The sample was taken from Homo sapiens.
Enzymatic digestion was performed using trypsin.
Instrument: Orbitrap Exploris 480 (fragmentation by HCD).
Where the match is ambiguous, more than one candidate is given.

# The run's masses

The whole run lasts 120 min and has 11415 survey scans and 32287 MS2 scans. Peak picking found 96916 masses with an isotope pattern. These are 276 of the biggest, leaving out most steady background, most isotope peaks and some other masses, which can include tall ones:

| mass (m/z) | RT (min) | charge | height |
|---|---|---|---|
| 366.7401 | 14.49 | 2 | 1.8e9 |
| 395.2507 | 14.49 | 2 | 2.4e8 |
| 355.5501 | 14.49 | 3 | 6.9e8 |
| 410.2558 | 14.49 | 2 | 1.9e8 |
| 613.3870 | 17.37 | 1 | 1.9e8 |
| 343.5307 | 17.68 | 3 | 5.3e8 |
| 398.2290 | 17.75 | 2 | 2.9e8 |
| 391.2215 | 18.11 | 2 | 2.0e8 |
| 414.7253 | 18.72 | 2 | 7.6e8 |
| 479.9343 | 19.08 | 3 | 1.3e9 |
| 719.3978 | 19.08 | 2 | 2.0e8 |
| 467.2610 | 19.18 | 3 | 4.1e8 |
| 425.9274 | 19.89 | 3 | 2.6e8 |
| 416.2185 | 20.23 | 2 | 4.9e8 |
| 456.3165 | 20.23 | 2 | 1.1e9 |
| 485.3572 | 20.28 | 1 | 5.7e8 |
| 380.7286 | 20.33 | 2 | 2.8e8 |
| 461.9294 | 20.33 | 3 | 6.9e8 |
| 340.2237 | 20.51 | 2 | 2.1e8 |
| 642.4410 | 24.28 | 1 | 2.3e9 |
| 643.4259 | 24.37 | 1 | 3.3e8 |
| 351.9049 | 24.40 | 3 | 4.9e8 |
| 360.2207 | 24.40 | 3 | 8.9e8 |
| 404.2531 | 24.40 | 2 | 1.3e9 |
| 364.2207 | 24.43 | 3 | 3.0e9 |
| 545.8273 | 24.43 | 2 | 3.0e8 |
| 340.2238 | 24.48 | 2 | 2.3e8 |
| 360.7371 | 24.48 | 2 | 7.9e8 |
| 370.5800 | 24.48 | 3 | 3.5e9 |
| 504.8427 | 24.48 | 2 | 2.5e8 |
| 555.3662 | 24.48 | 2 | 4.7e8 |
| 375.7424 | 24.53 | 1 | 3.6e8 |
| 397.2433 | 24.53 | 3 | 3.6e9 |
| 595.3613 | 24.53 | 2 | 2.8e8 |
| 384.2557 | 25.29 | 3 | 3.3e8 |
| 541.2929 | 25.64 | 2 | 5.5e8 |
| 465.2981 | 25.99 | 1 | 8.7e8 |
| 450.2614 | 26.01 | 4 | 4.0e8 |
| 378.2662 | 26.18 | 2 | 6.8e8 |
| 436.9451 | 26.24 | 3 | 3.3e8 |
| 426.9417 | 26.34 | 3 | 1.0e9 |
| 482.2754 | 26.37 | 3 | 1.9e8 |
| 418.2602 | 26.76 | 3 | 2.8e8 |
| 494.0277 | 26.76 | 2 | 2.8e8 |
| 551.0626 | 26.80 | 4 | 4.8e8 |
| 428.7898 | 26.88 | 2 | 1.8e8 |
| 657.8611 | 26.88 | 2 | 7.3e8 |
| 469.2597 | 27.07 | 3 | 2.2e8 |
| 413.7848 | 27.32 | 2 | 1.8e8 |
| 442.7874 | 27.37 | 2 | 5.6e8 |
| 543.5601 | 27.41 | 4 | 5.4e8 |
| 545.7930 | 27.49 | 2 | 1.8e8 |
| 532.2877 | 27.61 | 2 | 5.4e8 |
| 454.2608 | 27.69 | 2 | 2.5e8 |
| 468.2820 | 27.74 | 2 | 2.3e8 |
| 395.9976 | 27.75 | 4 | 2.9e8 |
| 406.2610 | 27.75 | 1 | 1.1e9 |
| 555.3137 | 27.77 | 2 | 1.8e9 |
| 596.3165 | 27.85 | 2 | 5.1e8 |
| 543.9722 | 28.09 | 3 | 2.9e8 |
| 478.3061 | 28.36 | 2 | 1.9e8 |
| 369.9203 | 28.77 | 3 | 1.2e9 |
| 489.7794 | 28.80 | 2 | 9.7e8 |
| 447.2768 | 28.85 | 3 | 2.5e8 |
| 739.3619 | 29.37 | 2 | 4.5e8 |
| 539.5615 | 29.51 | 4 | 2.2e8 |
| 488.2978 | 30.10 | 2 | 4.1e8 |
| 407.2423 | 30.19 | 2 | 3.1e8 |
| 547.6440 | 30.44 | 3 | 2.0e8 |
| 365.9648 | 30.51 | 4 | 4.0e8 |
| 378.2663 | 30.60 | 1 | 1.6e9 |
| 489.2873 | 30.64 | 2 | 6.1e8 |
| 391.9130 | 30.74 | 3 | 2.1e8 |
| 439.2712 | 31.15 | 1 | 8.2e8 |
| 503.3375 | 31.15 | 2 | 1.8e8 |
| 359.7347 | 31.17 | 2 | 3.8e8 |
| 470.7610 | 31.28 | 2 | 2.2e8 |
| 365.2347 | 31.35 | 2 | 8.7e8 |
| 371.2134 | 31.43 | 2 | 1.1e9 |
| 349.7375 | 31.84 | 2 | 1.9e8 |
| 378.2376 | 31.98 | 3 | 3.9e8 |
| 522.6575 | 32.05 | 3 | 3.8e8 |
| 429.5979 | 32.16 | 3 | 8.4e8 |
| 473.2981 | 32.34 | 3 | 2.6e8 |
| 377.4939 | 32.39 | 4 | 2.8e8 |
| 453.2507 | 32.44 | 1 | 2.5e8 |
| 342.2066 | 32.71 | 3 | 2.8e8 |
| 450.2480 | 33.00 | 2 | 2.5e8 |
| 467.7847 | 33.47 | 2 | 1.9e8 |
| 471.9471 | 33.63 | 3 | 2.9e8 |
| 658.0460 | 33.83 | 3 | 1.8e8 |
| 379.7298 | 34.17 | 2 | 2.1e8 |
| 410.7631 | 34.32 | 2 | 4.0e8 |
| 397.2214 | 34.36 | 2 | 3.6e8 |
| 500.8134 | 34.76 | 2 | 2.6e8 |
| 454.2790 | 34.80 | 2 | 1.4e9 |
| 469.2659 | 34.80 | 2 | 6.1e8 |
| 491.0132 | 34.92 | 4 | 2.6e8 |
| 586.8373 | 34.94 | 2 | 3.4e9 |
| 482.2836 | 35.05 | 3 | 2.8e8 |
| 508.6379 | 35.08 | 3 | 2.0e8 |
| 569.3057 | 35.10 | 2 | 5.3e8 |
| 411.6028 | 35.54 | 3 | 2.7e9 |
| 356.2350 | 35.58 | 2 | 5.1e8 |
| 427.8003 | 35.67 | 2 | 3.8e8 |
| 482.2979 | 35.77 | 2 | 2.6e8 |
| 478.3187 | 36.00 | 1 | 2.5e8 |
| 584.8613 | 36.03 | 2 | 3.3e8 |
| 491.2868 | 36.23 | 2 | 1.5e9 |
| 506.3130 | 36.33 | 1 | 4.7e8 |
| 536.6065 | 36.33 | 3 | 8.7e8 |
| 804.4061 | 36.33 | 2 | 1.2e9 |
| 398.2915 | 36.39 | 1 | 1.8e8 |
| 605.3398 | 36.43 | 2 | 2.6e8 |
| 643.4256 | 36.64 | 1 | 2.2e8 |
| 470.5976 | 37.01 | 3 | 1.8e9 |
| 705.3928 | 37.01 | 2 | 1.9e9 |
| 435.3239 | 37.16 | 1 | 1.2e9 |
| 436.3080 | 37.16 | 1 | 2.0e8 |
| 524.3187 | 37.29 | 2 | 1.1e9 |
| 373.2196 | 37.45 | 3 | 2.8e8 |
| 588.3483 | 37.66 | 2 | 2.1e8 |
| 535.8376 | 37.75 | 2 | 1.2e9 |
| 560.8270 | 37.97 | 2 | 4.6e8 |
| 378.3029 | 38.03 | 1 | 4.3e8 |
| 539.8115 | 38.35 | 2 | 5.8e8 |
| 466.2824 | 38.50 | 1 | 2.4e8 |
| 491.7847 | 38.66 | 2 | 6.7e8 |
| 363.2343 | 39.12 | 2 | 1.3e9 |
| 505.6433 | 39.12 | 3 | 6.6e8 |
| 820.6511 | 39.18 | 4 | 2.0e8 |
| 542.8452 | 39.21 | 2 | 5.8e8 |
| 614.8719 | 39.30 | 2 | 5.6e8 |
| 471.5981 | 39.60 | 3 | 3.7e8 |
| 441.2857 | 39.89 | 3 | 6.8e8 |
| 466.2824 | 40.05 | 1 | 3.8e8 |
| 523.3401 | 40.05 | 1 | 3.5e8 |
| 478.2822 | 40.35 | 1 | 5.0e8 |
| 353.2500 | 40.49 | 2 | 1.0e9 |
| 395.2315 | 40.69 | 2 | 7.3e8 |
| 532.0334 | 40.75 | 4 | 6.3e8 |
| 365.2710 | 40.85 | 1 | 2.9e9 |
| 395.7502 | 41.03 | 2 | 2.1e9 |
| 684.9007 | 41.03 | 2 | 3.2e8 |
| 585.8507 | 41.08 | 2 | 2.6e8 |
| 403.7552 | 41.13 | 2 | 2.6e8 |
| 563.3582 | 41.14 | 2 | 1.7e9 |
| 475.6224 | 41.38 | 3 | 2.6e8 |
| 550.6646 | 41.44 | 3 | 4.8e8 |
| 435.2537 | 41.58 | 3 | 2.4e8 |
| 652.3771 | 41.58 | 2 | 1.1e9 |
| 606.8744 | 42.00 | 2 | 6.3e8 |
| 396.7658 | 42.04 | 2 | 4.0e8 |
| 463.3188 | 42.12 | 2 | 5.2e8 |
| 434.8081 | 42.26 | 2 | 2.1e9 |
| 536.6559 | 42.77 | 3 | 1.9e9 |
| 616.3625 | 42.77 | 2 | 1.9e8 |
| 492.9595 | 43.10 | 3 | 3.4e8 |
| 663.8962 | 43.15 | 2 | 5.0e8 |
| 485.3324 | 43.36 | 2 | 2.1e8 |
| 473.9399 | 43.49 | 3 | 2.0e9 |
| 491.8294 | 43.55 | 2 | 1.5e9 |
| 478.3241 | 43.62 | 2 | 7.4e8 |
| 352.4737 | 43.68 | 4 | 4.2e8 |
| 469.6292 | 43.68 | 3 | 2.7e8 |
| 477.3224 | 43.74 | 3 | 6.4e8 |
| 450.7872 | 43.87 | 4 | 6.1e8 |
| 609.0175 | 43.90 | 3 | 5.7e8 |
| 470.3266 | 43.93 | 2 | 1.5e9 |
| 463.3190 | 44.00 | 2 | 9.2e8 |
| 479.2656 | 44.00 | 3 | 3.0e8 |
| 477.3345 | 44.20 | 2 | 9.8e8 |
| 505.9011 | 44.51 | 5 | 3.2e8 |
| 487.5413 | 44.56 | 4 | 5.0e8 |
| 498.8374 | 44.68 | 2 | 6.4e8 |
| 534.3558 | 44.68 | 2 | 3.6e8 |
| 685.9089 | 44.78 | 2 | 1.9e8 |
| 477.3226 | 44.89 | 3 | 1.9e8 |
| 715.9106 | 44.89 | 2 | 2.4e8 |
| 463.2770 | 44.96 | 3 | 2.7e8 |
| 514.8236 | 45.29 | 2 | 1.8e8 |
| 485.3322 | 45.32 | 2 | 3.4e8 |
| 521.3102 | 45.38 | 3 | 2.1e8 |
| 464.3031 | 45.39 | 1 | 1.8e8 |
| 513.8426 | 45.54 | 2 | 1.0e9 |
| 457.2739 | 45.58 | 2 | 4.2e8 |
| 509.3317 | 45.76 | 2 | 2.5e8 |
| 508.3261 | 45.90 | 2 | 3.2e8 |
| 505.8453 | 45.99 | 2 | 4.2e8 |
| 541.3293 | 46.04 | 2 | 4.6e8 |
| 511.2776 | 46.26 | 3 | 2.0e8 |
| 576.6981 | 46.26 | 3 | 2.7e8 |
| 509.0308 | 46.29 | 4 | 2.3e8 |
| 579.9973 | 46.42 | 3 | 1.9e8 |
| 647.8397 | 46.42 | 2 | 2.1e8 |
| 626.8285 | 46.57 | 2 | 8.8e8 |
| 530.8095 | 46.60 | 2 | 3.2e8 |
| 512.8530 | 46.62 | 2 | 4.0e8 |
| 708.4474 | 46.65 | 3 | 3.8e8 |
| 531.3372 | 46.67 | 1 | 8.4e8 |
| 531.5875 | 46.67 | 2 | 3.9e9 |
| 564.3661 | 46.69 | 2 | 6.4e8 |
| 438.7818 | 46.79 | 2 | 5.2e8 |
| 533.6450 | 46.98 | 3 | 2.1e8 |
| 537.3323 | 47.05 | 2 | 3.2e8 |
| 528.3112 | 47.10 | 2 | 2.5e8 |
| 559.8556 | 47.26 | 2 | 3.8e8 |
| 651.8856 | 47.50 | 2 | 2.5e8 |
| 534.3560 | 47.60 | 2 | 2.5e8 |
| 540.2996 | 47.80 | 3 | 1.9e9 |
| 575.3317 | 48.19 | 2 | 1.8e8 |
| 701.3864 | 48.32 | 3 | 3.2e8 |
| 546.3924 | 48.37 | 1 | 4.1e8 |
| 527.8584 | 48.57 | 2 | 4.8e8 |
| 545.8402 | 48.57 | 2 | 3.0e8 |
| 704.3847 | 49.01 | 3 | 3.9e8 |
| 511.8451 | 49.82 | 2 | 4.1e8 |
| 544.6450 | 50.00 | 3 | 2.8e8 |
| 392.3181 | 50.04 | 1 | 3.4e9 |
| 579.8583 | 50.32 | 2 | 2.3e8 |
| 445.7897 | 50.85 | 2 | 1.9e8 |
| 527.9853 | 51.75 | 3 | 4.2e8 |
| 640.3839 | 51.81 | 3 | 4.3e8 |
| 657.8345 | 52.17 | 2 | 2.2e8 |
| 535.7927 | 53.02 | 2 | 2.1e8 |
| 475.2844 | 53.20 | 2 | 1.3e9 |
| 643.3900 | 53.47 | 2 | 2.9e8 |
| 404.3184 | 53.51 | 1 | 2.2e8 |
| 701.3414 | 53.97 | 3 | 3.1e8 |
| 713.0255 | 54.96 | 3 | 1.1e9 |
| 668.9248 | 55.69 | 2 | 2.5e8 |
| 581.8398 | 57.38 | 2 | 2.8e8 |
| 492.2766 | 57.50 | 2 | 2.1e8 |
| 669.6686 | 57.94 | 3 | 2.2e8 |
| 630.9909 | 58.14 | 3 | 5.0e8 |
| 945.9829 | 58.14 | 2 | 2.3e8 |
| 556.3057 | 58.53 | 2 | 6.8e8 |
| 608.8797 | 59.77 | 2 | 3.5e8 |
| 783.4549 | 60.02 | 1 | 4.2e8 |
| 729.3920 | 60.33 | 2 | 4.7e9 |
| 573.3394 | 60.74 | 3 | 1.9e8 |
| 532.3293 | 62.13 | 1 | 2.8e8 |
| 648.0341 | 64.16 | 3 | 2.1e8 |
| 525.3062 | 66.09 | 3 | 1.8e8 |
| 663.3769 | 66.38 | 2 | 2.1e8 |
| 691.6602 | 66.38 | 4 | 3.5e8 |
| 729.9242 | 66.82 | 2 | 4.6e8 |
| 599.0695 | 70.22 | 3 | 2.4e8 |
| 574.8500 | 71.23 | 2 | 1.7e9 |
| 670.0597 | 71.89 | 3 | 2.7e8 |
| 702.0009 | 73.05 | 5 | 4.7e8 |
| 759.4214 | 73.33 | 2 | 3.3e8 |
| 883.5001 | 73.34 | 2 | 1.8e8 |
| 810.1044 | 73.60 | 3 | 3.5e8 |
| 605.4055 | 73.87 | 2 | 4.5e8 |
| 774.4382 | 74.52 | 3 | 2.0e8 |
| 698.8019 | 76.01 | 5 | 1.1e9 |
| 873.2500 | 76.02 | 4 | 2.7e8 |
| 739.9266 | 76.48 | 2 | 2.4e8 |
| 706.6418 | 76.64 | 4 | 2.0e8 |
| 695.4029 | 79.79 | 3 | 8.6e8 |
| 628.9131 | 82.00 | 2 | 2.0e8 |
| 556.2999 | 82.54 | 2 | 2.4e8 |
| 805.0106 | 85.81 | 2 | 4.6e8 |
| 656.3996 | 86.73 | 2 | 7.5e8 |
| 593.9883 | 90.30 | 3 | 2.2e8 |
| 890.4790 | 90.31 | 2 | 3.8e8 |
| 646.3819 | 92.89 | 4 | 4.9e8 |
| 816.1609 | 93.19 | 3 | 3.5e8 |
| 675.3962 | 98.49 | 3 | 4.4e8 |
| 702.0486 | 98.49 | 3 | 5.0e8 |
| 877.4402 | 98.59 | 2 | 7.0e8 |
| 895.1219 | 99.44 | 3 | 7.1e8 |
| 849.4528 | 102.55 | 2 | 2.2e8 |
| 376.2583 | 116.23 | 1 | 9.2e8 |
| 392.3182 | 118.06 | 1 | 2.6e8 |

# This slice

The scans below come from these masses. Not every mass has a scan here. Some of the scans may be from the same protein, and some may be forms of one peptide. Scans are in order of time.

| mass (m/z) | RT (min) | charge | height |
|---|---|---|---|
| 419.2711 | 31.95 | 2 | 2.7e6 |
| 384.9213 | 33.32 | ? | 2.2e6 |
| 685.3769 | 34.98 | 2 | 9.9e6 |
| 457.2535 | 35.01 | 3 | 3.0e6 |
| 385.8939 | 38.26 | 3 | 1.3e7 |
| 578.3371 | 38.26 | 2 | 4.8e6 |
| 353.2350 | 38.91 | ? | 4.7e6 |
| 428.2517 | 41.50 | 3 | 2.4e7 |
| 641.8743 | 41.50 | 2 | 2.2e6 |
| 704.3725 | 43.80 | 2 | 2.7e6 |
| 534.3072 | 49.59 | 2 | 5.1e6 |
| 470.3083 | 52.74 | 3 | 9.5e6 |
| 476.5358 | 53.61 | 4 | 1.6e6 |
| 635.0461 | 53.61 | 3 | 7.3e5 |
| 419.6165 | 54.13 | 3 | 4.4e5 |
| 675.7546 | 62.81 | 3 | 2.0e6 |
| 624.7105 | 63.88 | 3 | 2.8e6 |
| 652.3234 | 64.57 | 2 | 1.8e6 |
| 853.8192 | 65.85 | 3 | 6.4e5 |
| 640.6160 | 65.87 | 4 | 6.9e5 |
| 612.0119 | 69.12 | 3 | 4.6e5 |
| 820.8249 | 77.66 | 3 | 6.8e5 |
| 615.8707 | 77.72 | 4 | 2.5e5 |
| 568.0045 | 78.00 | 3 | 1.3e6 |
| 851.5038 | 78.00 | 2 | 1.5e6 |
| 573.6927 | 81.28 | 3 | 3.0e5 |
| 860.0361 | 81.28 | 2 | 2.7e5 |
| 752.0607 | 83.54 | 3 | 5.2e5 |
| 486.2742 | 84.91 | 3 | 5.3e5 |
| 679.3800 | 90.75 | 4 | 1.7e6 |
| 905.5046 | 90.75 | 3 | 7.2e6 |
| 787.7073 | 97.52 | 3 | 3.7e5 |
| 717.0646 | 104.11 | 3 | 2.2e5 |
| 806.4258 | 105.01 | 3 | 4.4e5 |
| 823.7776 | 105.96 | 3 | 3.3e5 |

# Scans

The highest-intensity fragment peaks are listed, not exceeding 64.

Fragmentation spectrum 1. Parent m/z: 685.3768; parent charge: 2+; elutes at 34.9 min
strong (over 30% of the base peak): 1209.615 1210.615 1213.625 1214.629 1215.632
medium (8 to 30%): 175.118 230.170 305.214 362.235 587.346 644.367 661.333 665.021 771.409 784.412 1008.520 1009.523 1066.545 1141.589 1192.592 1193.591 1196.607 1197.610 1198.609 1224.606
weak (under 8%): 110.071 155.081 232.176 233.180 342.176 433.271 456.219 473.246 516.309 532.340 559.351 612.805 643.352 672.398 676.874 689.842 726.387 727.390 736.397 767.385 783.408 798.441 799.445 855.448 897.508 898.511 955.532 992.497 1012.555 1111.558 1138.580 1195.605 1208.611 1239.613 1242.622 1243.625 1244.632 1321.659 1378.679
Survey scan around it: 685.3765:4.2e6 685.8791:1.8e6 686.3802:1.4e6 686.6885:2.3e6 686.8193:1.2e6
Proposed peptide: [TMTpro]-GPGAGPGVGGPSR (confidence 0.90)
Fragment matches: y1 = 175.118, cleaved tag = 305.214, y3-NH3 = 342.176, b1 = 362.235, y5-NH3 = 456.219, y5 = 473.246, b3 = 516.309, a4 = 559.351, b4 = 587.346, b5 = 644.367, y8 = 726.387, y9 = 783.408, b7 = 798.441, b8 = 897.508, y12 = 1008.520

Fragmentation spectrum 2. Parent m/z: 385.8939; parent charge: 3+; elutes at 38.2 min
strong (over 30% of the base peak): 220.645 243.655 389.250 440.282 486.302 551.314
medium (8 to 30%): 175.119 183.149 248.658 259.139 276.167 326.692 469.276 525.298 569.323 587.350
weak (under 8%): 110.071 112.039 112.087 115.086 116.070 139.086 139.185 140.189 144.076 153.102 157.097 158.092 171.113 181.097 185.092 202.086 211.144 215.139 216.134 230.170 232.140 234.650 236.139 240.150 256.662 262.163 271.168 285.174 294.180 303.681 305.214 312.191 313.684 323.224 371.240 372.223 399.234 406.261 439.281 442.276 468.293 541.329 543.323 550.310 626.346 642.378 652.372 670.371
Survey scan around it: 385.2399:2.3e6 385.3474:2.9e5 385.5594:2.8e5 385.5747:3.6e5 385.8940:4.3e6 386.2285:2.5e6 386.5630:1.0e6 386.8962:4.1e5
Proposed peptide: [TMTpro]-YTTPLTR (confidence 0.98)
Fragment matches: imm. R-NH3 = 112.087, y1-NH3 = 158.092, y1 = 175.119, internal PL-CO = 183.149, internal PL = 211.144, internal LT = 215.139, y4-H2O²⁺ = 234.650, y4²⁺ = 243.655, y2-NH3 = 259.139, y2 = 276.167, y5-H2O²⁺ = 285.174, y5²⁺ = 294.180, cleaved tag = 305.214, internal TPL = 312.191, y3-H2O = 371.240, y3-NH3 = 372.223, y3 = 389.250, a1 = 440.282, y4-H2O = 468.293, y4-NH3 = 469.276, y4 = 486.302, a2 = 541.329, b2-H2O = 551.314, b2 = 569.323, y5 = 587.350, a3 = 642.378, b3 = 670.371

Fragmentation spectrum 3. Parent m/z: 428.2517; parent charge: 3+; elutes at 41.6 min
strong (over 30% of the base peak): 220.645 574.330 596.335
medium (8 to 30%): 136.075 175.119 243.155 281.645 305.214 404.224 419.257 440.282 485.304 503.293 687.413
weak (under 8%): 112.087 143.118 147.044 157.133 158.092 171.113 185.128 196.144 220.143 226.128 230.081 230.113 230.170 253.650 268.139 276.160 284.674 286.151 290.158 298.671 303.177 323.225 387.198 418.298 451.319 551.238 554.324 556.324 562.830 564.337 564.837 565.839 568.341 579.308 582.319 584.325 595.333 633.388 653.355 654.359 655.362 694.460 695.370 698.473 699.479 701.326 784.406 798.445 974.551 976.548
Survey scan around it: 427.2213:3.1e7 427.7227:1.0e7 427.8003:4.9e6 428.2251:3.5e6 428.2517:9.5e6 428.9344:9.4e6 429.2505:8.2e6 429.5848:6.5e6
Proposed peptide: [TMTpro]-YQLAVTQR (confidence 0.99)
Fragment matches: imm. R-NH3 = 112.087, imm. Y = 136.075, internal AV-CO = 143.118, internal LA-CO = 157.133, y1-NH3 = 158.092, internal AV = 171.113, y1 = 175.119, internal LA = 185.128, internal TQ = 230.113, y2-NH3 = 286.151, y2 = 303.177, cleaved tag = 305.214, y3-NH3 = 387.198, y3 = 404.224, a1 = 440.282, y4 = 503.293, y5-H2O = 556.324, a2 = 568.341, y5 = 574.330, b2-NH3 = 579.308, b2 = 596.335, y6 = 687.413, y7-NH3 = 798.445

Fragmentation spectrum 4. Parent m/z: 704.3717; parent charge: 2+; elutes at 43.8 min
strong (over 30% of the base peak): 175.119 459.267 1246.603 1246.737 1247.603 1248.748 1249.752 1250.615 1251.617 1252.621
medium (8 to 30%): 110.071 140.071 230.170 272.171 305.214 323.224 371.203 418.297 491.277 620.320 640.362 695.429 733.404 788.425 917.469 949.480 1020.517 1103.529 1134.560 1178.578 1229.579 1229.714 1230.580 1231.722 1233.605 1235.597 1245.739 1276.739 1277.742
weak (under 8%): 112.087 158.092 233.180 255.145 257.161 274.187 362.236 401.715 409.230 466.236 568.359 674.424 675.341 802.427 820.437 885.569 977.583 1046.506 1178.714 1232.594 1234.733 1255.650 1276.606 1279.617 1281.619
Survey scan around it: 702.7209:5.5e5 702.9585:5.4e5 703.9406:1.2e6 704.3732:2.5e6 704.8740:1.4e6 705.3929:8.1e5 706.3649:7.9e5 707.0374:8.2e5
Proposed peptide: [TMTpro]-GEELSEANVR (confidence 0.99)
Fragment matches: imm. R-NH3 = 112.087, y1-NH3 = 158.092, y1 = 175.119, y2-NH3 = 257.161, y2 = 274.187, cleaved tag = 305.214, b1 = 362.236, y3-NH3 = 371.203, y4 = 459.267, b2 = 491.277, b3 = 620.320, y6 = 675.341, b4 = 733.404, y7 = 788.425, b5-H2O = 802.427, b5 = 820.437, y8 = 917.469, b6 = 949.480, b7 = 1020.517, y9 = 1046.506, b8 = 1134.560

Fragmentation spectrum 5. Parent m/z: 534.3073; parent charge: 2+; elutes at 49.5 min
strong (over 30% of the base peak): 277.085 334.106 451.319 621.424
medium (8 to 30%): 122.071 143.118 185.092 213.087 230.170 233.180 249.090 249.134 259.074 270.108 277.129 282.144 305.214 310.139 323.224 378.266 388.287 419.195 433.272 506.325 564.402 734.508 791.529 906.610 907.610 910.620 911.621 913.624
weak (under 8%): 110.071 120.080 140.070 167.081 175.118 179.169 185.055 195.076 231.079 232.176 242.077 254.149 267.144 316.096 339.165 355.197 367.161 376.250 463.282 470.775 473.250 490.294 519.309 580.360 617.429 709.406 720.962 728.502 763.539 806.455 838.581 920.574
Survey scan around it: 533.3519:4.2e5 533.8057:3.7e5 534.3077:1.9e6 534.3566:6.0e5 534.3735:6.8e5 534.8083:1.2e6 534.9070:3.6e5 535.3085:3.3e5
Proposed peptide: M[Oxidation]EGIGLK[TMTpro] (confidence 0.99)
Fragment matches: b2-CH4SO = 213.087, a2 = 249.090, b2-H2O = 259.074, b3-CH4SO = 270.108, b2 = 277.085, cleaved tag = 305.214, b3-H2O = 316.096, b3 = 334.106, y1 = 451.319, y2 = 564.402, y3 = 621.424, y4 = 734.508, y5 = 791.529, y6 = 920.574

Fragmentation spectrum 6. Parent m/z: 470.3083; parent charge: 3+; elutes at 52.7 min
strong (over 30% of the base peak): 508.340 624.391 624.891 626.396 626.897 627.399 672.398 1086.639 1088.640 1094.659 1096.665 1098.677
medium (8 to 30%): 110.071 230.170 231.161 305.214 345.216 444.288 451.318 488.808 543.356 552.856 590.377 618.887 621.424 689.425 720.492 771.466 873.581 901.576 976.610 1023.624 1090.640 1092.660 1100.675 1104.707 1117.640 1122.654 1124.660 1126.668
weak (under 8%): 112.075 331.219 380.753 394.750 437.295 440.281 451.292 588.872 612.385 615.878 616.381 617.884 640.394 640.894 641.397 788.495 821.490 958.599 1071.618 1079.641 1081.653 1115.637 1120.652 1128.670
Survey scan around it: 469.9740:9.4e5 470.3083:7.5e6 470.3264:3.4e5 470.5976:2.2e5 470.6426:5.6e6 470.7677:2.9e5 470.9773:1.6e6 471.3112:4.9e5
Proposed peptide: [TMTpro]-RVEVIGK[TMTpro] (confidence 0.65); or [TMTpro]-RVEVLGK[TMTpro] (confidence 0.30)
Mass alone cannot separate the I and L versions.
Fragment matches (first sequence): b1²⁺ = 231.161, cleaved tag = 305.214, b3²⁺ = 345.216, b4²⁺ = 394.750, b5²⁺ = 451.292, y1 = 451.318, y2 = 508.340, b2-NH3 = 543.356, y3 = 621.424, b3-NH3 = 672.398, b3 = 689.425, y4 = 720.492, b4-NH3 = 771.466, b4 = 788.495, a5 = 873.581, b5 = 901.576, b6 = 958.599

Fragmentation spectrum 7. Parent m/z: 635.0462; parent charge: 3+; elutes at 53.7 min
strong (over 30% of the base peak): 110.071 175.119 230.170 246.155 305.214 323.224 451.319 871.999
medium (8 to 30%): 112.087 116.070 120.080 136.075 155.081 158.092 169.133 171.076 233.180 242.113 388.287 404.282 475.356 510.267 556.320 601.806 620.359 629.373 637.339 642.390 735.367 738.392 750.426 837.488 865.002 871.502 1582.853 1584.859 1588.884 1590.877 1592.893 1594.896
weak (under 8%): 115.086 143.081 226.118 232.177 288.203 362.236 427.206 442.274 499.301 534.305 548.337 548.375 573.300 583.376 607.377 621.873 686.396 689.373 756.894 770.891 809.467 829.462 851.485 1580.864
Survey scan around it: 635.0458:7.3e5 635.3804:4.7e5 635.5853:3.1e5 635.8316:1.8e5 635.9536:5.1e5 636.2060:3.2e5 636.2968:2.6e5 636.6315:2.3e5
Proposed peptide: [TMTpro]-VTDK[TMTpro]LTPIHDR (confidence 0.99)
Fragment matches: imm. H = 110.071, imm. R-NH3 = 112.087, y1-NH3 = 158.092, y1 = 175.119, cleaved tag = 305.214, b1 = 404.282, y3 = 427.206, b5²⁺ = 583.376, b3 = 620.359, precursor-NH3³⁺ = 629.373, y5 = 637.339, y8²⁺ = 642.390, y6 = 738.392, y10²⁺ = 750.426, y7 = 851.485, b10²⁺ = 865.002

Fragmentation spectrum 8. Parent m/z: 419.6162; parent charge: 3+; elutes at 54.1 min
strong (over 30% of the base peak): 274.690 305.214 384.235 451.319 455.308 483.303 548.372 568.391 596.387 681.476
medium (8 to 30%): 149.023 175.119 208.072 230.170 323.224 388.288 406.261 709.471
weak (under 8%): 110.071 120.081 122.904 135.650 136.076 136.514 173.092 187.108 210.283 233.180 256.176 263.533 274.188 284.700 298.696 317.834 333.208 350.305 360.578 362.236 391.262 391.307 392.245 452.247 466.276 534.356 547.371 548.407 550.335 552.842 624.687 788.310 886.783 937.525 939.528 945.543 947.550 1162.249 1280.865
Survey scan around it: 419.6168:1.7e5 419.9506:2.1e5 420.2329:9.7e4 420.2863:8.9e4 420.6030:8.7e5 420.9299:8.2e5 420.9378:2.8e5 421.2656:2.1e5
Proposed peptide: RVQVILPK[TMTpro] (confidence 0.99)
Fragment matches: b2-NH3²⁺ = 120.081, b2 = 256.176, y2²⁺ = 274.690, b5²⁺ = 298.696, cleaved tag = 305.214, b3 = 384.235, y1 = 451.319, a4 = 455.308, b4-NH3 = 466.276, b4 = 483.303, y2 = 548.372, a5 = 568.391, b5 = 596.387, a6 = 681.476, b6 = 709.471

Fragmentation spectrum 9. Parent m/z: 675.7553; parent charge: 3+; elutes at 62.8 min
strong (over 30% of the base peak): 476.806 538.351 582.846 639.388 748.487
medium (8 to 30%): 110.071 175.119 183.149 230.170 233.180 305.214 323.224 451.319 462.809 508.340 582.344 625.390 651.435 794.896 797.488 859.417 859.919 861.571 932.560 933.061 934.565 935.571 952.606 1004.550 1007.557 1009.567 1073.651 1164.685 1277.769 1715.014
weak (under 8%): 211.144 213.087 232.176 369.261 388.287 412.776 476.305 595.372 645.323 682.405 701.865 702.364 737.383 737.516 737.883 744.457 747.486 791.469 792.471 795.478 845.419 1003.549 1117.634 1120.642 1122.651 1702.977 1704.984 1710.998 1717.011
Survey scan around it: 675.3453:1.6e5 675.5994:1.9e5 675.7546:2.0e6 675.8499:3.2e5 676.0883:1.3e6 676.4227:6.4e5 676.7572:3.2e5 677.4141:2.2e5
Proposed peptide: [TMTpro]-K[TMTpro]SQPDLPISK[TMTpro] (confidence 0.99)
Fragment matches: internal LP-CO = 183.149, internal LP = 211.144, internal PD = 213.087, cleaved tag = 305.214, b1²⁺ = 369.261, b2²⁺ = 412.776, y1 = 451.319, b3²⁺ = 476.806, y2 = 538.351, b5²⁺ = 582.846, b6²⁺ = 639.388, y3 = 651.435, b1 = 737.516, b8²⁺ = 744.457, y4 = 748.487, y5 = 861.571, b3-NH3 = 935.571, b3 = 952.606, y7 = 1073.651, b5 = 1164.685, b6 = 1277.769

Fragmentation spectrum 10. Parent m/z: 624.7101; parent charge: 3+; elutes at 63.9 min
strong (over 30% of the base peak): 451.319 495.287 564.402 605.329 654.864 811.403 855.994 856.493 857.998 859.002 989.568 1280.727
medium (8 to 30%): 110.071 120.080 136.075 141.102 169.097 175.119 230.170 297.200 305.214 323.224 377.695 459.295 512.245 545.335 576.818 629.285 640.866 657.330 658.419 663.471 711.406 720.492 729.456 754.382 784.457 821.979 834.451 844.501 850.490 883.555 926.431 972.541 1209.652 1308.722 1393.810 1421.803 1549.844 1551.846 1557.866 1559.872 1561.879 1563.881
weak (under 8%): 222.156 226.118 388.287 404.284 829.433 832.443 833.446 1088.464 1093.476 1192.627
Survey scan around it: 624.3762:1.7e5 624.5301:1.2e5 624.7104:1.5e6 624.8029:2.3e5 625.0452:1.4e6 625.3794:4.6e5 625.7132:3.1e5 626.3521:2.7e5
Proposed peptide: [TMTpro]-RTIAQDYGVLK[TMTpro] (confidence 0.99)
Fragment matches: imm. Y = 136.075, cleaved tag = 305.214, y1 = 451.319, b6²⁺ = 495.287, b2-NH3 = 545.335, y2 = 564.402, b7²⁺ = 576.818, b8²⁺ = 605.329, b9²⁺ = 654.864, b3-NH3 = 658.419, y3 = 663.471, b10²⁺ = 711.406, y4 = 720.492, b4-NH3 = 729.456, y5 = 883.555, b6-NH3 = 972.541, b6 = 989.568, b8-NH3 = 1192.627, b8 = 1209.652, a9 = 1280.727, b9 = 1308.722, y10-H2O = 1393.810, b10 = 1421.803

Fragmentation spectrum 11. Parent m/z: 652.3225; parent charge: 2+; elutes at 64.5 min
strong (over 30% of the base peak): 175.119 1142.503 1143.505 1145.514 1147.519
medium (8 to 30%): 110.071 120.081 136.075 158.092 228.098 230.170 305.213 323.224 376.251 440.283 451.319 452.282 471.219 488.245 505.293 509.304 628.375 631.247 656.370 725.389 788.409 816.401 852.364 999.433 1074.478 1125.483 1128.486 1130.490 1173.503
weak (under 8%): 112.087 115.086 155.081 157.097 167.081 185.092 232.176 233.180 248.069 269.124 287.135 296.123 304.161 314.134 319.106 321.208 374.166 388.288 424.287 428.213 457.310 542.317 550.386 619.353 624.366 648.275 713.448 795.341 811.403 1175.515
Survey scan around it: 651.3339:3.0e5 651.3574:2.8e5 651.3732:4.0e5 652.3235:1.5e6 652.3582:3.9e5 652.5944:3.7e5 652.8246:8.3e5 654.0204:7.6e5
Proposed peptide: [TMTpro]-FGFC[Carbamidomethyl]PSER (confidence 0.99)
Fragment matches: imm. R-NH3 = 112.087, imm. F = 120.081, y1-NH3 = 158.092, y1 = 175.119, y2-NH3 = 287.135, internal PSE-H2O = 296.123, y2 = 304.161, cleaved tag = 305.213, internal PSE = 314.134, y3-NH3 = 374.166, a1 = 424.287, b1 = 452.282, y4-NH3 = 471.219, y4 = 488.245, b2 = 509.304, a3 = 628.375, y5-NH3 = 631.247, y5 = 648.275, b3 = 656.370, a4 = 788.409, y6 = 795.341, b4 = 816.401, y7 = 852.364

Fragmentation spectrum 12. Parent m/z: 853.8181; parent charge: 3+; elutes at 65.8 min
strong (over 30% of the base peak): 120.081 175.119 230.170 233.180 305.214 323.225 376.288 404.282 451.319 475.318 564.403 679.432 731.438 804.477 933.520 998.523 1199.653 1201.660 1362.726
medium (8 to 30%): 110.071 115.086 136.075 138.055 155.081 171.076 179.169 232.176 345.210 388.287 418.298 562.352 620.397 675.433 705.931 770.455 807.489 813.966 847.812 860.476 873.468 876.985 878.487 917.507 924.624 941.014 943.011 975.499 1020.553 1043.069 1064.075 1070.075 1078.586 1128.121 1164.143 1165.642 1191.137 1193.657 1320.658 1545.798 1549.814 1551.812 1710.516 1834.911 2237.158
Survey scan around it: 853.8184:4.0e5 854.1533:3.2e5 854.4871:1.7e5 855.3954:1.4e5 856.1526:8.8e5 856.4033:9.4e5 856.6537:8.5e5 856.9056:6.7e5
Proposed peptide: [TMTpro]-VASLEESEGNK[TMTpro]QDLK[TMTpro] (confidence 0.99)
Fragment matches: cleaved tag = 305.214, a1 = 376.288, b1 = 404.282, y1 = 451.319, b2 = 475.318, b3 = 562.352, y2 = 564.403, y5²⁺ = 620.397, b4 = 675.433, y3 = 679.432, y7²⁺ = 705.931, y8²⁺ = 770.455, b5 = 804.477, y4 = 807.489, y9²⁺ = 813.966, precursor-H2O³⁺ = 847.812, b11²⁺ = 876.985, y10²⁺ = 878.487, b6 = 933.520, b12²⁺ = 941.014, y11²⁺ = 943.011, b13²⁺ = 998.523, b7 = 1020.553, y13²⁺ = 1043.069, y14-NH3²⁺ = 1070.075, y14²⁺ = 1078.586, b10 = 1320.658

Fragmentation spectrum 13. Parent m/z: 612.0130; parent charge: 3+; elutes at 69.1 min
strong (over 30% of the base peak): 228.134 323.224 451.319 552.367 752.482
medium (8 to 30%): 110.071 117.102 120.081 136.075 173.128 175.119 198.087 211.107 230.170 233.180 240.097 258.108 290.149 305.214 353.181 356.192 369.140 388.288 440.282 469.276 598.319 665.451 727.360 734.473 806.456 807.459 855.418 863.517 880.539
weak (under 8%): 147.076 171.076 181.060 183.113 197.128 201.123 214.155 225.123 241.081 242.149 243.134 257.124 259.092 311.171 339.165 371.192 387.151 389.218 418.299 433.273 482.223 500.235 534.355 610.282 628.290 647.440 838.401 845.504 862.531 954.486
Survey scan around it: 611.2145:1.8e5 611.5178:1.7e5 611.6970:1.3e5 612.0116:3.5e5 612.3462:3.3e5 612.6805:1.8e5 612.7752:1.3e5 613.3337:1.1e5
Proposed peptide: VQQLEEQVQSLTK[TMTpro] (confidence 0.99)
Fragment matches: internal SL-CO = 173.128, internal SL-H2O = 183.113, internal SL = 201.123, b2-NH3 = 211.107, internal QL-CO = 214.155, internal LE-H2O = 225.123, b2 = 228.134, internal EQ-H2O = 240.097, internal EE-H2O = 241.081, internal QL = 242.149, internal LE = 243.134, internal QQ = 257.124, internal EQ = 258.108, internal EE = 259.092, cleaved tag = 305.214, b3-NH3 = 339.165, internal QLE-H2O = 353.181, b3 = 356.192, internal EEQ-H2O = 369.140, internal QLE = 371.192, internal EEQ = 387.151, y1 = 451.319, b4 = 469.276, internal QLEE = 500.235, y2-H2O = 534.355, y2 = 552.367, b5 = 598.319, y3-H2O = 647.440, y3 = 665.451, b6 = 727.360, y4-H2O = 734.473, y4 = 752.482, b7 = 855.418, y5-H2O = 862.531, y5-NH3 = 863.517, y5 = 880.539, b8 = 954.486

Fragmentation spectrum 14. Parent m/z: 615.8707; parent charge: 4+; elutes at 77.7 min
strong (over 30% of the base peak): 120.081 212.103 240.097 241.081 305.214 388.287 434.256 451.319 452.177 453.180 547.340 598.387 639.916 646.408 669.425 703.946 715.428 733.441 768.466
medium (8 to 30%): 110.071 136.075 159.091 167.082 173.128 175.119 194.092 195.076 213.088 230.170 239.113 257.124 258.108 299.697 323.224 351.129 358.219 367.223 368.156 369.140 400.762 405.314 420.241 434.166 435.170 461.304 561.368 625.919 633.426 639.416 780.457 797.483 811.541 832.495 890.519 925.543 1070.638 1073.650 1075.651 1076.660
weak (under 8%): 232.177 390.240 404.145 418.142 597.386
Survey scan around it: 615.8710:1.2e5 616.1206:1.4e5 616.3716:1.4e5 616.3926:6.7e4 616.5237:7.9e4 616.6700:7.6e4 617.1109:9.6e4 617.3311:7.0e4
Proposed peptide: [TMTpro]-ELVSLK[TMTpro]QEQQAFK[TMTpro] (confidence 0.99)
Fragment matches: imm. F = 120.081, internal QE-H2O = 240.097, internal QQ = 257.124, internal QE = 258.108, y2²⁺ = 299.697, cleaved tag = 305.214, b1 = 434.256, y1 = 451.319, b2 = 547.340, internal K[TMTpro]Q = 561.368, y2 = 598.387, internal SLK[TMTpro] = 633.426, b6²⁺ = 639.916, b3 = 646.408, y3 = 669.425, b7²⁺ = 703.946, b4-H2O = 715.428, b4 = 733.441, b8²⁺ = 768.466, y4-NH3 = 780.457, y4 = 797.483, b9²⁺ = 832.495, y5 = 925.543

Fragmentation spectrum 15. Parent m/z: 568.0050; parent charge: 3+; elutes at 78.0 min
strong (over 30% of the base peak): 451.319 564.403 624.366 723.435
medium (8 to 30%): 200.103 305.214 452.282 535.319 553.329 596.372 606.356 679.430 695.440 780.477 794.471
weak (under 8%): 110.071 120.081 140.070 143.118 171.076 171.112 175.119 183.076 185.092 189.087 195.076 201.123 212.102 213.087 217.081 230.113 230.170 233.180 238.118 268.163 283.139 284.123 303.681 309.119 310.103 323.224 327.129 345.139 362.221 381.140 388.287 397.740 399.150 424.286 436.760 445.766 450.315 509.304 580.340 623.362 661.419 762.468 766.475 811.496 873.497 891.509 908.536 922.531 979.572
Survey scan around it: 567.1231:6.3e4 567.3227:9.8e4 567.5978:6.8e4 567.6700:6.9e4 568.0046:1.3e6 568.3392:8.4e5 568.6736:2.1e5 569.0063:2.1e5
Proposed peptide: [TMTpro]-FTAVAQTDLK[TMTpro] (confidence 0.99)
Fragment matches: imm. F = 120.081, internal AV-CO = 143.118, internal AV = 171.112, internal TD-CO = 189.087, internal AQ = 200.103, internal QT-H2O = 212.102, internal TD = 217.081, internal QT = 230.113, cleaved tag = 305.214, internal QTD-H2O = 327.129, internal QTD = 345.139, a1 = 424.286, y5-H2O²⁺ = 445.766, y1 = 451.319, b1 = 452.282, b2-H2O = 535.319, b2 = 553.329, y2 = 564.403, a3 = 596.372, b3-H2O = 606.356, b3 = 624.366, y3-H2O = 661.419, y3 = 679.430, a4 = 695.440, b4 = 723.435, y4-H2O = 762.468, a5 = 766.475, y4 = 780.477, b5 = 794.471, y5-NH3 = 891.509, y5 = 908.536, b6 = 922.531, y6 = 979.572

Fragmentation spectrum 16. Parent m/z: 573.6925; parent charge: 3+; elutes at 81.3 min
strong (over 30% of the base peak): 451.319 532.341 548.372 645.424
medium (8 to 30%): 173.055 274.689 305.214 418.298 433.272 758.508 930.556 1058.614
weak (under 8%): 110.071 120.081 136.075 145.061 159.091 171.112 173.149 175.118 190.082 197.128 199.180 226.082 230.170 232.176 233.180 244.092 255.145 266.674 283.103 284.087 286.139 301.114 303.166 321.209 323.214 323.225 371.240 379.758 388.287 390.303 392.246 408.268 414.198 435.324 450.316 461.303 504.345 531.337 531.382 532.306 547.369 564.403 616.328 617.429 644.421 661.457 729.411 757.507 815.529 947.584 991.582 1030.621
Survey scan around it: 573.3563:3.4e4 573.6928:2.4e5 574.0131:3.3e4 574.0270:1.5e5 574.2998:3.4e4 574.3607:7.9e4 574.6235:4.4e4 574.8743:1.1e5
Proposed peptide: [TMTpro]-QVLLGDQIPK[TMTpro] (confidence 0.99)
Fragment matches: internal GD-CO = 145.061, internal LG = 171.112, internal GD = 173.055, internal DQ = 244.092, y2²⁺ = 274.689, internal LGD = 286.139, internal GDQ = 301.114, cleaved tag = 305.214, internal LGDQ = 414.198, b1 = 433.272, y1 = 451.319, a2 = 504.345, b2 = 532.341, y2 = 548.372, a3 = 617.429, b3 = 645.424, y3 = 661.457, b4 = 758.508, b5 = 815.529, b6 = 930.556, a7 = 1030.621, b7 = 1058.614

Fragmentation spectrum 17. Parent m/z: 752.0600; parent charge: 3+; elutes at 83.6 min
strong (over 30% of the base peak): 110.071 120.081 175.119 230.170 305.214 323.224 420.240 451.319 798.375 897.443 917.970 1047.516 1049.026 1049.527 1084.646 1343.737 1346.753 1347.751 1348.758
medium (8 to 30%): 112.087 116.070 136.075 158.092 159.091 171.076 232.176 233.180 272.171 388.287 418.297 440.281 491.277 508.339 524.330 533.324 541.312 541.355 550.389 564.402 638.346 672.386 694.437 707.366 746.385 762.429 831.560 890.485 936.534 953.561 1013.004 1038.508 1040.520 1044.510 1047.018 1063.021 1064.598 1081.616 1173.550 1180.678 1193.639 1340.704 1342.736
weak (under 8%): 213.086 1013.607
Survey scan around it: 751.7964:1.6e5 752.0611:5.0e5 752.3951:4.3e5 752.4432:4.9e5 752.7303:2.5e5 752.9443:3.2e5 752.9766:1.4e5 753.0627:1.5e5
Proposed peptide: [TMTpro]-DAFC[Carbamidomethyl]VFEQNQGLPLRR (confidence 0.99)
Fragment matches: imm. R-NH3 = 112.087, imm. F = 120.081, y1-NH3 = 158.092, y1 = 175.119, cleaved tag = 305.214, b1 = 420.240, b2 = 491.277, y4-NH3 = 524.330, y9²⁺ = 541.312, y4 = 541.355, b3 = 638.346, y6-NH3 = 694.437, precursor-NH3³⁺ = 746.385, b4 = 798.375, b5 = 897.443, y15²⁺ = 917.970, y8-NH3 = 936.534, y8 = 953.561, b6 = 1044.510, y9-NH3 = 1064.598, y9 = 1081.616, b7 = 1173.550, y10-NH3 = 1193.639, y11-NH3 = 1340.704

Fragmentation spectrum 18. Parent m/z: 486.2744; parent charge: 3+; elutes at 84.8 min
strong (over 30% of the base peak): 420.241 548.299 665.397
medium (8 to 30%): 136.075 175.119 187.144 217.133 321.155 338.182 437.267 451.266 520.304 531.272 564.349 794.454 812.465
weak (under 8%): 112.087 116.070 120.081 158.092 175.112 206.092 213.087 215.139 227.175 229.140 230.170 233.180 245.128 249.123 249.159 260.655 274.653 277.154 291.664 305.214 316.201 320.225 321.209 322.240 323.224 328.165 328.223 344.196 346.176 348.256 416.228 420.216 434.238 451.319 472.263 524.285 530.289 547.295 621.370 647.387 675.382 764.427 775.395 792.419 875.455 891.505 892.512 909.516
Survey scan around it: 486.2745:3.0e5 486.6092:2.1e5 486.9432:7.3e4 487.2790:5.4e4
Proposed peptide: [TMTpro]-DQPFTILYR (confidence 0.99)
Fragment matches: imm. R-NH3 = 112.087, imm. F = 120.081, imm. Y = 136.075, y1-NH3 = 158.092, y1 = 175.119, internal TI-CO = 187.144, internal TI = 215.139, internal PF-CO = 217.133, internal IL = 227.175, internal PF = 245.128, internal FT = 249.123, internal LY-CO = 249.159, internal LY = 277.154, cleaved tag = 305.214, y2-NH3 = 321.155, internal PFT-H2O = 328.165, internal TIL = 328.223, y2 = 338.182, internal PFT = 346.176, b1 = 420.241, y3-NH3 = 434.238, y3 = 451.266, a2 = 520.304, b2-H2O = 530.289, b2-NH3 = 531.272, b2 = 548.299, y4 = 564.349, y5-H2O = 647.387, y5 = 665.397, a4 = 764.427, b4-NH3 = 775.395, b4 = 792.419, y6-H2O = 794.454, y6 = 812.465, b5-H2O = 875.455, y7-H2O = 891.505, y7-H2O iso1 = 892.512, y7 = 909.516

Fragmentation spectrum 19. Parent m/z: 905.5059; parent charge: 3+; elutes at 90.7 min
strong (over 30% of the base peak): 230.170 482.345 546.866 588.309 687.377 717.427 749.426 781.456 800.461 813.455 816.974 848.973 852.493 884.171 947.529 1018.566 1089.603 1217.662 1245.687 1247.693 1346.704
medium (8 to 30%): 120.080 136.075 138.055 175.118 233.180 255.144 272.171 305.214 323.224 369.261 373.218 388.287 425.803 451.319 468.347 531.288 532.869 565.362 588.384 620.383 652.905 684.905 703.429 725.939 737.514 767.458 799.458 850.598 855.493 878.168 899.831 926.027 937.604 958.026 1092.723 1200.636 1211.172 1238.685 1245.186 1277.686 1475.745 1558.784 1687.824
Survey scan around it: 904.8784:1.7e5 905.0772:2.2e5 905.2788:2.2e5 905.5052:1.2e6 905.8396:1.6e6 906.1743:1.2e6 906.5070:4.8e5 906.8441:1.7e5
Proposed peptide: [TMTpro]-K[TMTpro]LLEM[Oxidation]EEQAAFLVGSATPR (confidence 0.99)
Fragment matches: imm. F = 120.080, y1 = 175.118, y2-NH3 = 255.144, y2 = 272.171, cleaved tag = 305.214, b1²⁺ = 369.261, y3 = 373.218, b2²⁺ = 425.803, b3²⁺ = 482.345, y5 = 531.288, b4²⁺ = 546.866, y6 = 588.309, b5²⁺ = 620.383, b6²⁺ = 684.905, y7 = 687.377, b1 = 737.514, b7²⁺ = 749.426, y8 = 800.461, b8²⁺ = 813.455, b9²⁺ = 848.973, b2 = 850.598, precursor-CH4SO³⁺ = 884.171, precursor-NH3³⁺ = 899.831, y9 = 947.529, b11²⁺ = 958.026, y10 = 1018.566, y11 = 1089.603, b4 = 1092.723, y12-NH3 = 1200.636, y12 = 1217.662, y13 = 1346.704, y14 = 1475.745, y15-CH4SO = 1558.784, y16-CH4SO = 1687.824

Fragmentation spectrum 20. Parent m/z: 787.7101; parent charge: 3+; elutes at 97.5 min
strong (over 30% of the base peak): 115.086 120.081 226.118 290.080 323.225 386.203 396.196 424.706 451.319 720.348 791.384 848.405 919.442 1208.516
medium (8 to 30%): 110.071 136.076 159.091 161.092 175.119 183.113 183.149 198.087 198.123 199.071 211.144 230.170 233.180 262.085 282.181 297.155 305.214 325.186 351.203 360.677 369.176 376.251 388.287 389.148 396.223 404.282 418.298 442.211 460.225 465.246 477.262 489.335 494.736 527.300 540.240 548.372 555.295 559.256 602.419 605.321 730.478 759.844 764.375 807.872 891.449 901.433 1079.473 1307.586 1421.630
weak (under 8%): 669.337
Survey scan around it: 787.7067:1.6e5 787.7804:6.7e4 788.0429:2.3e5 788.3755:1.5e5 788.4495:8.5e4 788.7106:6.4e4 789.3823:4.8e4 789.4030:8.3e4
Proposed peptide: [TMTpro]-GDQDAGAC[Carbamidomethyl]EVNPLAC[Carbamidomethyl]LPQAA (confidence 0.99)
Fragment matches: y2 = 161.092, internal PLA = 282.181, internal PQA = 297.155, cleaved tag = 305.214, internal NPL = 325.186, y4-NH3 = 369.176, y4 = 386.203, internal C[Carbamidomethyl]EV = 389.148, internal NPLA = 396.223, internal PLAC[Carbamidomethyl] = 442.211, b2 = 477.262, internal PLAC[Carbamidomethyl]L = 555.295, b3 = 605.321, b4 = 720.348, b5 = 791.384, b6 = 848.405, a7 = 891.449, b7-H2O = 901.433, b7 = 919.442, b8 = 1079.473, b9 = 1208.516, b10 = 1307.586, b11 = 1421.630

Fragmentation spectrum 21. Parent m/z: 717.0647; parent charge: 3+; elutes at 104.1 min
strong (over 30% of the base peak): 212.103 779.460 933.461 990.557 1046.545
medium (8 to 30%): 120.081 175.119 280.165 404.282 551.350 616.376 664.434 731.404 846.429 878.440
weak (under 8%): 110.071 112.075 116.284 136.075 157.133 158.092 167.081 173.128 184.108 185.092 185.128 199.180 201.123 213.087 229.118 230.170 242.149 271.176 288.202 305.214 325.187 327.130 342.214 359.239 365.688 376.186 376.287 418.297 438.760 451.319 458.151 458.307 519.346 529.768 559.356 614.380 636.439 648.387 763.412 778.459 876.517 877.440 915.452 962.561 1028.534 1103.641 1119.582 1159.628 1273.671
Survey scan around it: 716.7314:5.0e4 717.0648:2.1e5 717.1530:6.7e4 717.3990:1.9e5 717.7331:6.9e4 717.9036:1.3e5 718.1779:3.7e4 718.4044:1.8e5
Proposed peptide: [TMTpro]-VFLDPNILSDDGTVALR (confidence 0.99)
Fragment matches: imm. F = 120.081, internal AL-CO = 157.133, y1-NH3 = 158.092, internal LS-CO = 173.128, y1 = 175.119, internal PN-CO = 184.108, internal DP-CO = 185.092, internal AL = 185.128, internal LS = 201.123, internal PN = 212.103, internal DP = 213.087, internal LD = 229.118, y2-NH3 = 271.176, y2 = 288.202, cleaved tag = 305.214, internal PNI = 325.187, internal DPN = 327.130, y3-NH3 = 342.214, y3 = 359.239, internal FLD = 376.186, a1 = 376.287, b1 = 404.282, y4 = 458.307, b2 = 551.350, y5 = 559.356, y6 = 616.376, a3 = 636.439, b3 = 664.434, y7 = 731.404, b4 = 779.460, y8 = 846.429, b5 = 876.517, y9-H2O = 915.452, y9 = 933.461, a6 = 962.561, b6 = 990.557, y10-H2O = 1028.534, y10 = 1046.545, b7 = 1103.641, y11 = 1159.628, y12 = 1273.671

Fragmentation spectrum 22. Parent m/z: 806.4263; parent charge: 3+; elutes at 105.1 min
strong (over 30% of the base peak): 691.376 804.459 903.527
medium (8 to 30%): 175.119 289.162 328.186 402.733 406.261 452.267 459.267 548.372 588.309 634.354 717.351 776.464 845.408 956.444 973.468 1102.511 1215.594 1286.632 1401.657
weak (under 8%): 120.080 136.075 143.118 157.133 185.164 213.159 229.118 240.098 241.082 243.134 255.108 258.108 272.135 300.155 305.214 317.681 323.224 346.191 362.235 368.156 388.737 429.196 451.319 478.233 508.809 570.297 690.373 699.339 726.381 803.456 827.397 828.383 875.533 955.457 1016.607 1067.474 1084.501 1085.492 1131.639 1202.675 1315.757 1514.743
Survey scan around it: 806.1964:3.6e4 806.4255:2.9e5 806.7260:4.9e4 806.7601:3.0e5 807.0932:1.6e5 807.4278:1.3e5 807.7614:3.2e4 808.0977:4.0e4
Proposed peptide: [TMTpro]-TPMGIVLDALEQQEEGINR (confidence 0.99)
Fragment matches: y1 = 175.119, internal IV-CO = 185.164, internal IV = 213.159, internal LD = 229.118, internal EQ-H2O = 240.098, internal LE = 243.134, internal EQ = 258.108, y2-NH3 = 272.135, y2 = 289.162, internal LDA = 300.155, cleaved tag = 305.214, internal VLD = 328.186, b1 = 406.261, internal DALE = 429.196, y4 = 459.267, y8-H2O²⁺ = 478.233, y5-H2O = 570.297, y5 = 588.309, b3 = 634.354, b4 = 691.376, y6-H2O = 699.339, y6 = 717.351, a5 = 776.464, b5 = 804.459, y7-H2O = 827.397, y7-NH3 = 828.383, y7 = 845.408, a6 = 875.533, b6 = 903.527, y8-H2O = 955.457, y8-NH3 = 956.444, y8 = 973.468, b7 = 1016.607, y9-H2O = 1084.501, y9-NH3 = 1085.492, y9 = 1102.511, b8 = 1131.639, b9 = 1202.675, y10 = 1215.594, y11 = 1286.632, b10 = 1315.757, y12 = 1401.657, y13 = 1514.743

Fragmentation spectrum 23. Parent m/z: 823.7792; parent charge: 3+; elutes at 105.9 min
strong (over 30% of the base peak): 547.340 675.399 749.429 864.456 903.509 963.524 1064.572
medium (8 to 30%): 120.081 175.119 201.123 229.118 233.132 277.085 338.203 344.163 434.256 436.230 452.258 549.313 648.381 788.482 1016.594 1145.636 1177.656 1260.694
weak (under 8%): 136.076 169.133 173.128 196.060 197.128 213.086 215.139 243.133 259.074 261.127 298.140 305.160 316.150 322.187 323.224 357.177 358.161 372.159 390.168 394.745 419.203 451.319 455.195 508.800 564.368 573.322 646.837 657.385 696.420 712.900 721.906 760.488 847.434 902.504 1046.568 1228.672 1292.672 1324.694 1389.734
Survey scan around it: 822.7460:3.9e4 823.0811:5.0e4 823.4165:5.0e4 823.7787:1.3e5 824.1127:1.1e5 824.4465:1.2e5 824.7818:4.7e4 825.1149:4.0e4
Proposed peptide: [TMTpro]-EIQLDLEM[Oxidation]ITVN[Deamidated]TVINFR (confidence 0.99)
Fragment matches: imm. F = 120.081, internal TV-CO = 173.128, y1 = 175.119, internal IT-H2O = 197.128, internal TV = 201.123, internal IT = 215.139, internal LD = 229.118, internal M[Oxidation]I-CO = 233.132, internal LE = 243.133, internal EM[Oxidation]-H2O = 259.074, internal M[Oxidation]I = 261.127, internal EM[Oxidation] = 277.085, internal TVN[Deamidated]-H2O = 298.140, y2-NH3 = 305.160, internal TVN[Deamidated] = 316.150, y2 = 322.187, internal QLD = 357.177, internal DLE = 358.161, internal LEM[Oxidation]-H2O = 372.159, internal LEM[Oxidation] = 390.168, y3-NH3 = 419.203, b1 = 434.256, y3 = 436.230, b2 = 547.340, y4 = 549.313, y5 = 648.381, b3-H2O = 657.385, b3 = 675.399, y6 = 749.429, a4 = 760.488, b4 = 788.482, y7-NH3 = 847.434, y7 = 864.456, b5 = 903.509, y8 = 963.524, b6 = 1016.594, y9-H2O = 1046.568, y9 = 1064.572, b7 = 1145.636, y10 = 1177.656, b8-CH4SO = 1228.672, y11-CH4SO = 1260.694, b8 = 1292.672, y11 = 1324.694, y12-CH4SO = 1389.734

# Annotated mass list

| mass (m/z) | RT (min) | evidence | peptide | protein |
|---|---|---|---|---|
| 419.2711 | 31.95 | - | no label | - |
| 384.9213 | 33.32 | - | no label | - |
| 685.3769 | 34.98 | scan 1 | [TMTpro]-GPGAGPGVGGPSR | EMILIN1 |
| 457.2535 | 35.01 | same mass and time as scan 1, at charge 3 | [TMTpro]-GPGAGPGVGGPSR | EMILIN1 |
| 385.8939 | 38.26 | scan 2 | [TMTpro]-YTTPLTR | AOC3 |
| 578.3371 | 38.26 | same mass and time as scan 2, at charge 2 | [TMTpro]-YTTPLTR | AOC3 |
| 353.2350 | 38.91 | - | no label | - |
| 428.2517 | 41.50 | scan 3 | [TMTpro]-YQLAVTQR | AOC3 |
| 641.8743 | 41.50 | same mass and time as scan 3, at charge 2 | [TMTpro]-YQLAVTQR | AOC3 |
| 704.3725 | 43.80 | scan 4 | [TMTpro]-GEELSEANVR | DCTN1 |
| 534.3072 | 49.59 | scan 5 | M[Oxidation]EGIGLK[TMTpro] | ARL6IP5 |
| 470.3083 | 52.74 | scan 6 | [TMTpro]-RVEVIGK[TMTpro] (I or L uncertain) | DCTN1 (or a close relative) |
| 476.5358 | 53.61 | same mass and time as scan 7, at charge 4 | [TMTpro]-VTDK[TMTpro]LTPIHDR | PSMB6 |
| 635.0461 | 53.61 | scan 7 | [TMTpro]-VTDK[TMTpro]LTPIHDR | PSMB6 |
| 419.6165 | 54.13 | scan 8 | RVQVILPK[TMTpro] | SERPINE2 |
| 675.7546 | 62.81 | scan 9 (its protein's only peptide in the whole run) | [TMTpro]-K[TMTpro]SQPDLPISK[TMTpro] | LSP1 (rests on one peptide) |
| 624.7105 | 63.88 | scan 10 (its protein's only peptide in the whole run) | [TMTpro]-RTIAQDYGVLK[TMTpro] | PRDX1 (rests on one peptide) |
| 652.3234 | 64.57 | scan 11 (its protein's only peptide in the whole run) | [TMTpro]-FGFC[Carbamidomethyl]PSER | MMP9 (rests on one peptide) |
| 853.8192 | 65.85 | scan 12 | [TMTpro]-VASLEESEGNK[TMTpro]QDLK[TMTpro] | CKAP4 |
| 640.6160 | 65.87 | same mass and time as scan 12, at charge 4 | [TMTpro]-VASLEESEGNK[TMTpro]QDLK[TMTpro] | CKAP4 |
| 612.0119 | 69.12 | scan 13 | VQQLEEQVQSLTK[TMTpro] | EMILIN1 |
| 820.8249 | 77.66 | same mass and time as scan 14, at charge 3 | [TMTpro]-ELVSLK[TMTpro]QEQQAFK[TMTpro] | CKAP4 |
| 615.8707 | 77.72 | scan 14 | [TMTpro]-ELVSLK[TMTpro]QEQQAFK[TMTpro] | CKAP4 |
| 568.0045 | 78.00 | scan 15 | [TMTpro]-FTAVAQTDLK[TMTpro] | SERPINE2 |
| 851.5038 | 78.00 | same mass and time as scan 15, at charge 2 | [TMTpro]-FTAVAQTDLK[TMTpro] | SERPINE2 |
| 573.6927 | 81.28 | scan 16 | [TMTpro]-QVLLGDQIPK[TMTpro] | PSMB6 |
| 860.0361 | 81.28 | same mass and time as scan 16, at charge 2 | [TMTpro]-QVLLGDQIPK[TMTpro] | PSMB6 |
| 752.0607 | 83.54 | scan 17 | [TMTpro]-DAFC[Carbamidomethyl]VFEQNQGLPLRR | AOC3 |
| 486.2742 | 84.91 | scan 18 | [TMTpro]-DQPFTILYR | FBLN5 |
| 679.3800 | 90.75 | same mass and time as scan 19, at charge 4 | [TMTpro]-K[TMTpro]LLEM[Oxidation]EEQAAFLVGSATPR | AOC3 |
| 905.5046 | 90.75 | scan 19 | [TMTpro]-K[TMTpro]LLEM[Oxidation]EEQAAFLVGSATPR | AOC3 |
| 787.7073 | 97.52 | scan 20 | [TMTpro]-GDQDAGAC[Carbamidomethyl]EVNPLAC[Carbamidomethyl]LPQAA | AOC3 |
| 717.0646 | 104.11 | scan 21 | [TMTpro]-VFLDPNILSDDGTVALR | PREP |
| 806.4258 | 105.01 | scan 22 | [TMTpro]-TPMGIVLDALEQQEEGINR | ARL6IP5 |
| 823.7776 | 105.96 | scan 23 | [TMTpro]-EIQLDLEM[Oxidation]ITVN[Deamidated]TVINFR | FBLN5 |

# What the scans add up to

- Scans 1 and 13: 2 peptides of EMILIN-1 (EMILIN1, Q9Y6C2). These scans cover residues 178-190 and 611-623 of its 1016 residues.
- Scans 2, 3, 17, 19 and 20: 5 peptides of Amine oxidase [copper-containing] 3 (AOC3, Q16853). These scans cover residues 394-400, 427-442, 567-585, 630-637 and 727-746 of its 763 residues.
- Scans 4 and 6: 2 peptides of Dynactin subunit 1 (DCTN1, Q14203). These scans cover residues 32-38 and 963-972 of its 1278 residues. 1 of the peptides could also come from a close relative.
- Scans 5 and 22: 2 peptides of PRA1 family protein 3 (ARL6IP5, O75915). These scans cover residues 152-158 and 160-178 of its 188 residues.
- Scans 7 and 16: 2 peptides of Proteasome subunit beta type-6 (PSMB6, P28072). These scans cover residues 64-74 and 221-230 of its 239 residues.
- Scans 8 and 15: 2 peptides of Glia-derived nexin (SERPINE2, P07093). These scans cover residues 288-305 of its 398 residues.
- Scans 12 and 14: 2 peptides of Cytoskeleton-associated protein 4 (CKAP4, Q07065). These scans cover residues 273-287 and 327-339 of its 602 residues.
- Scans 18 and 23: 2 peptides of Fibulin-5 (FBLN5, Q9UBX5). These scans cover residues 343-351 and 415-432 of its 448 residues.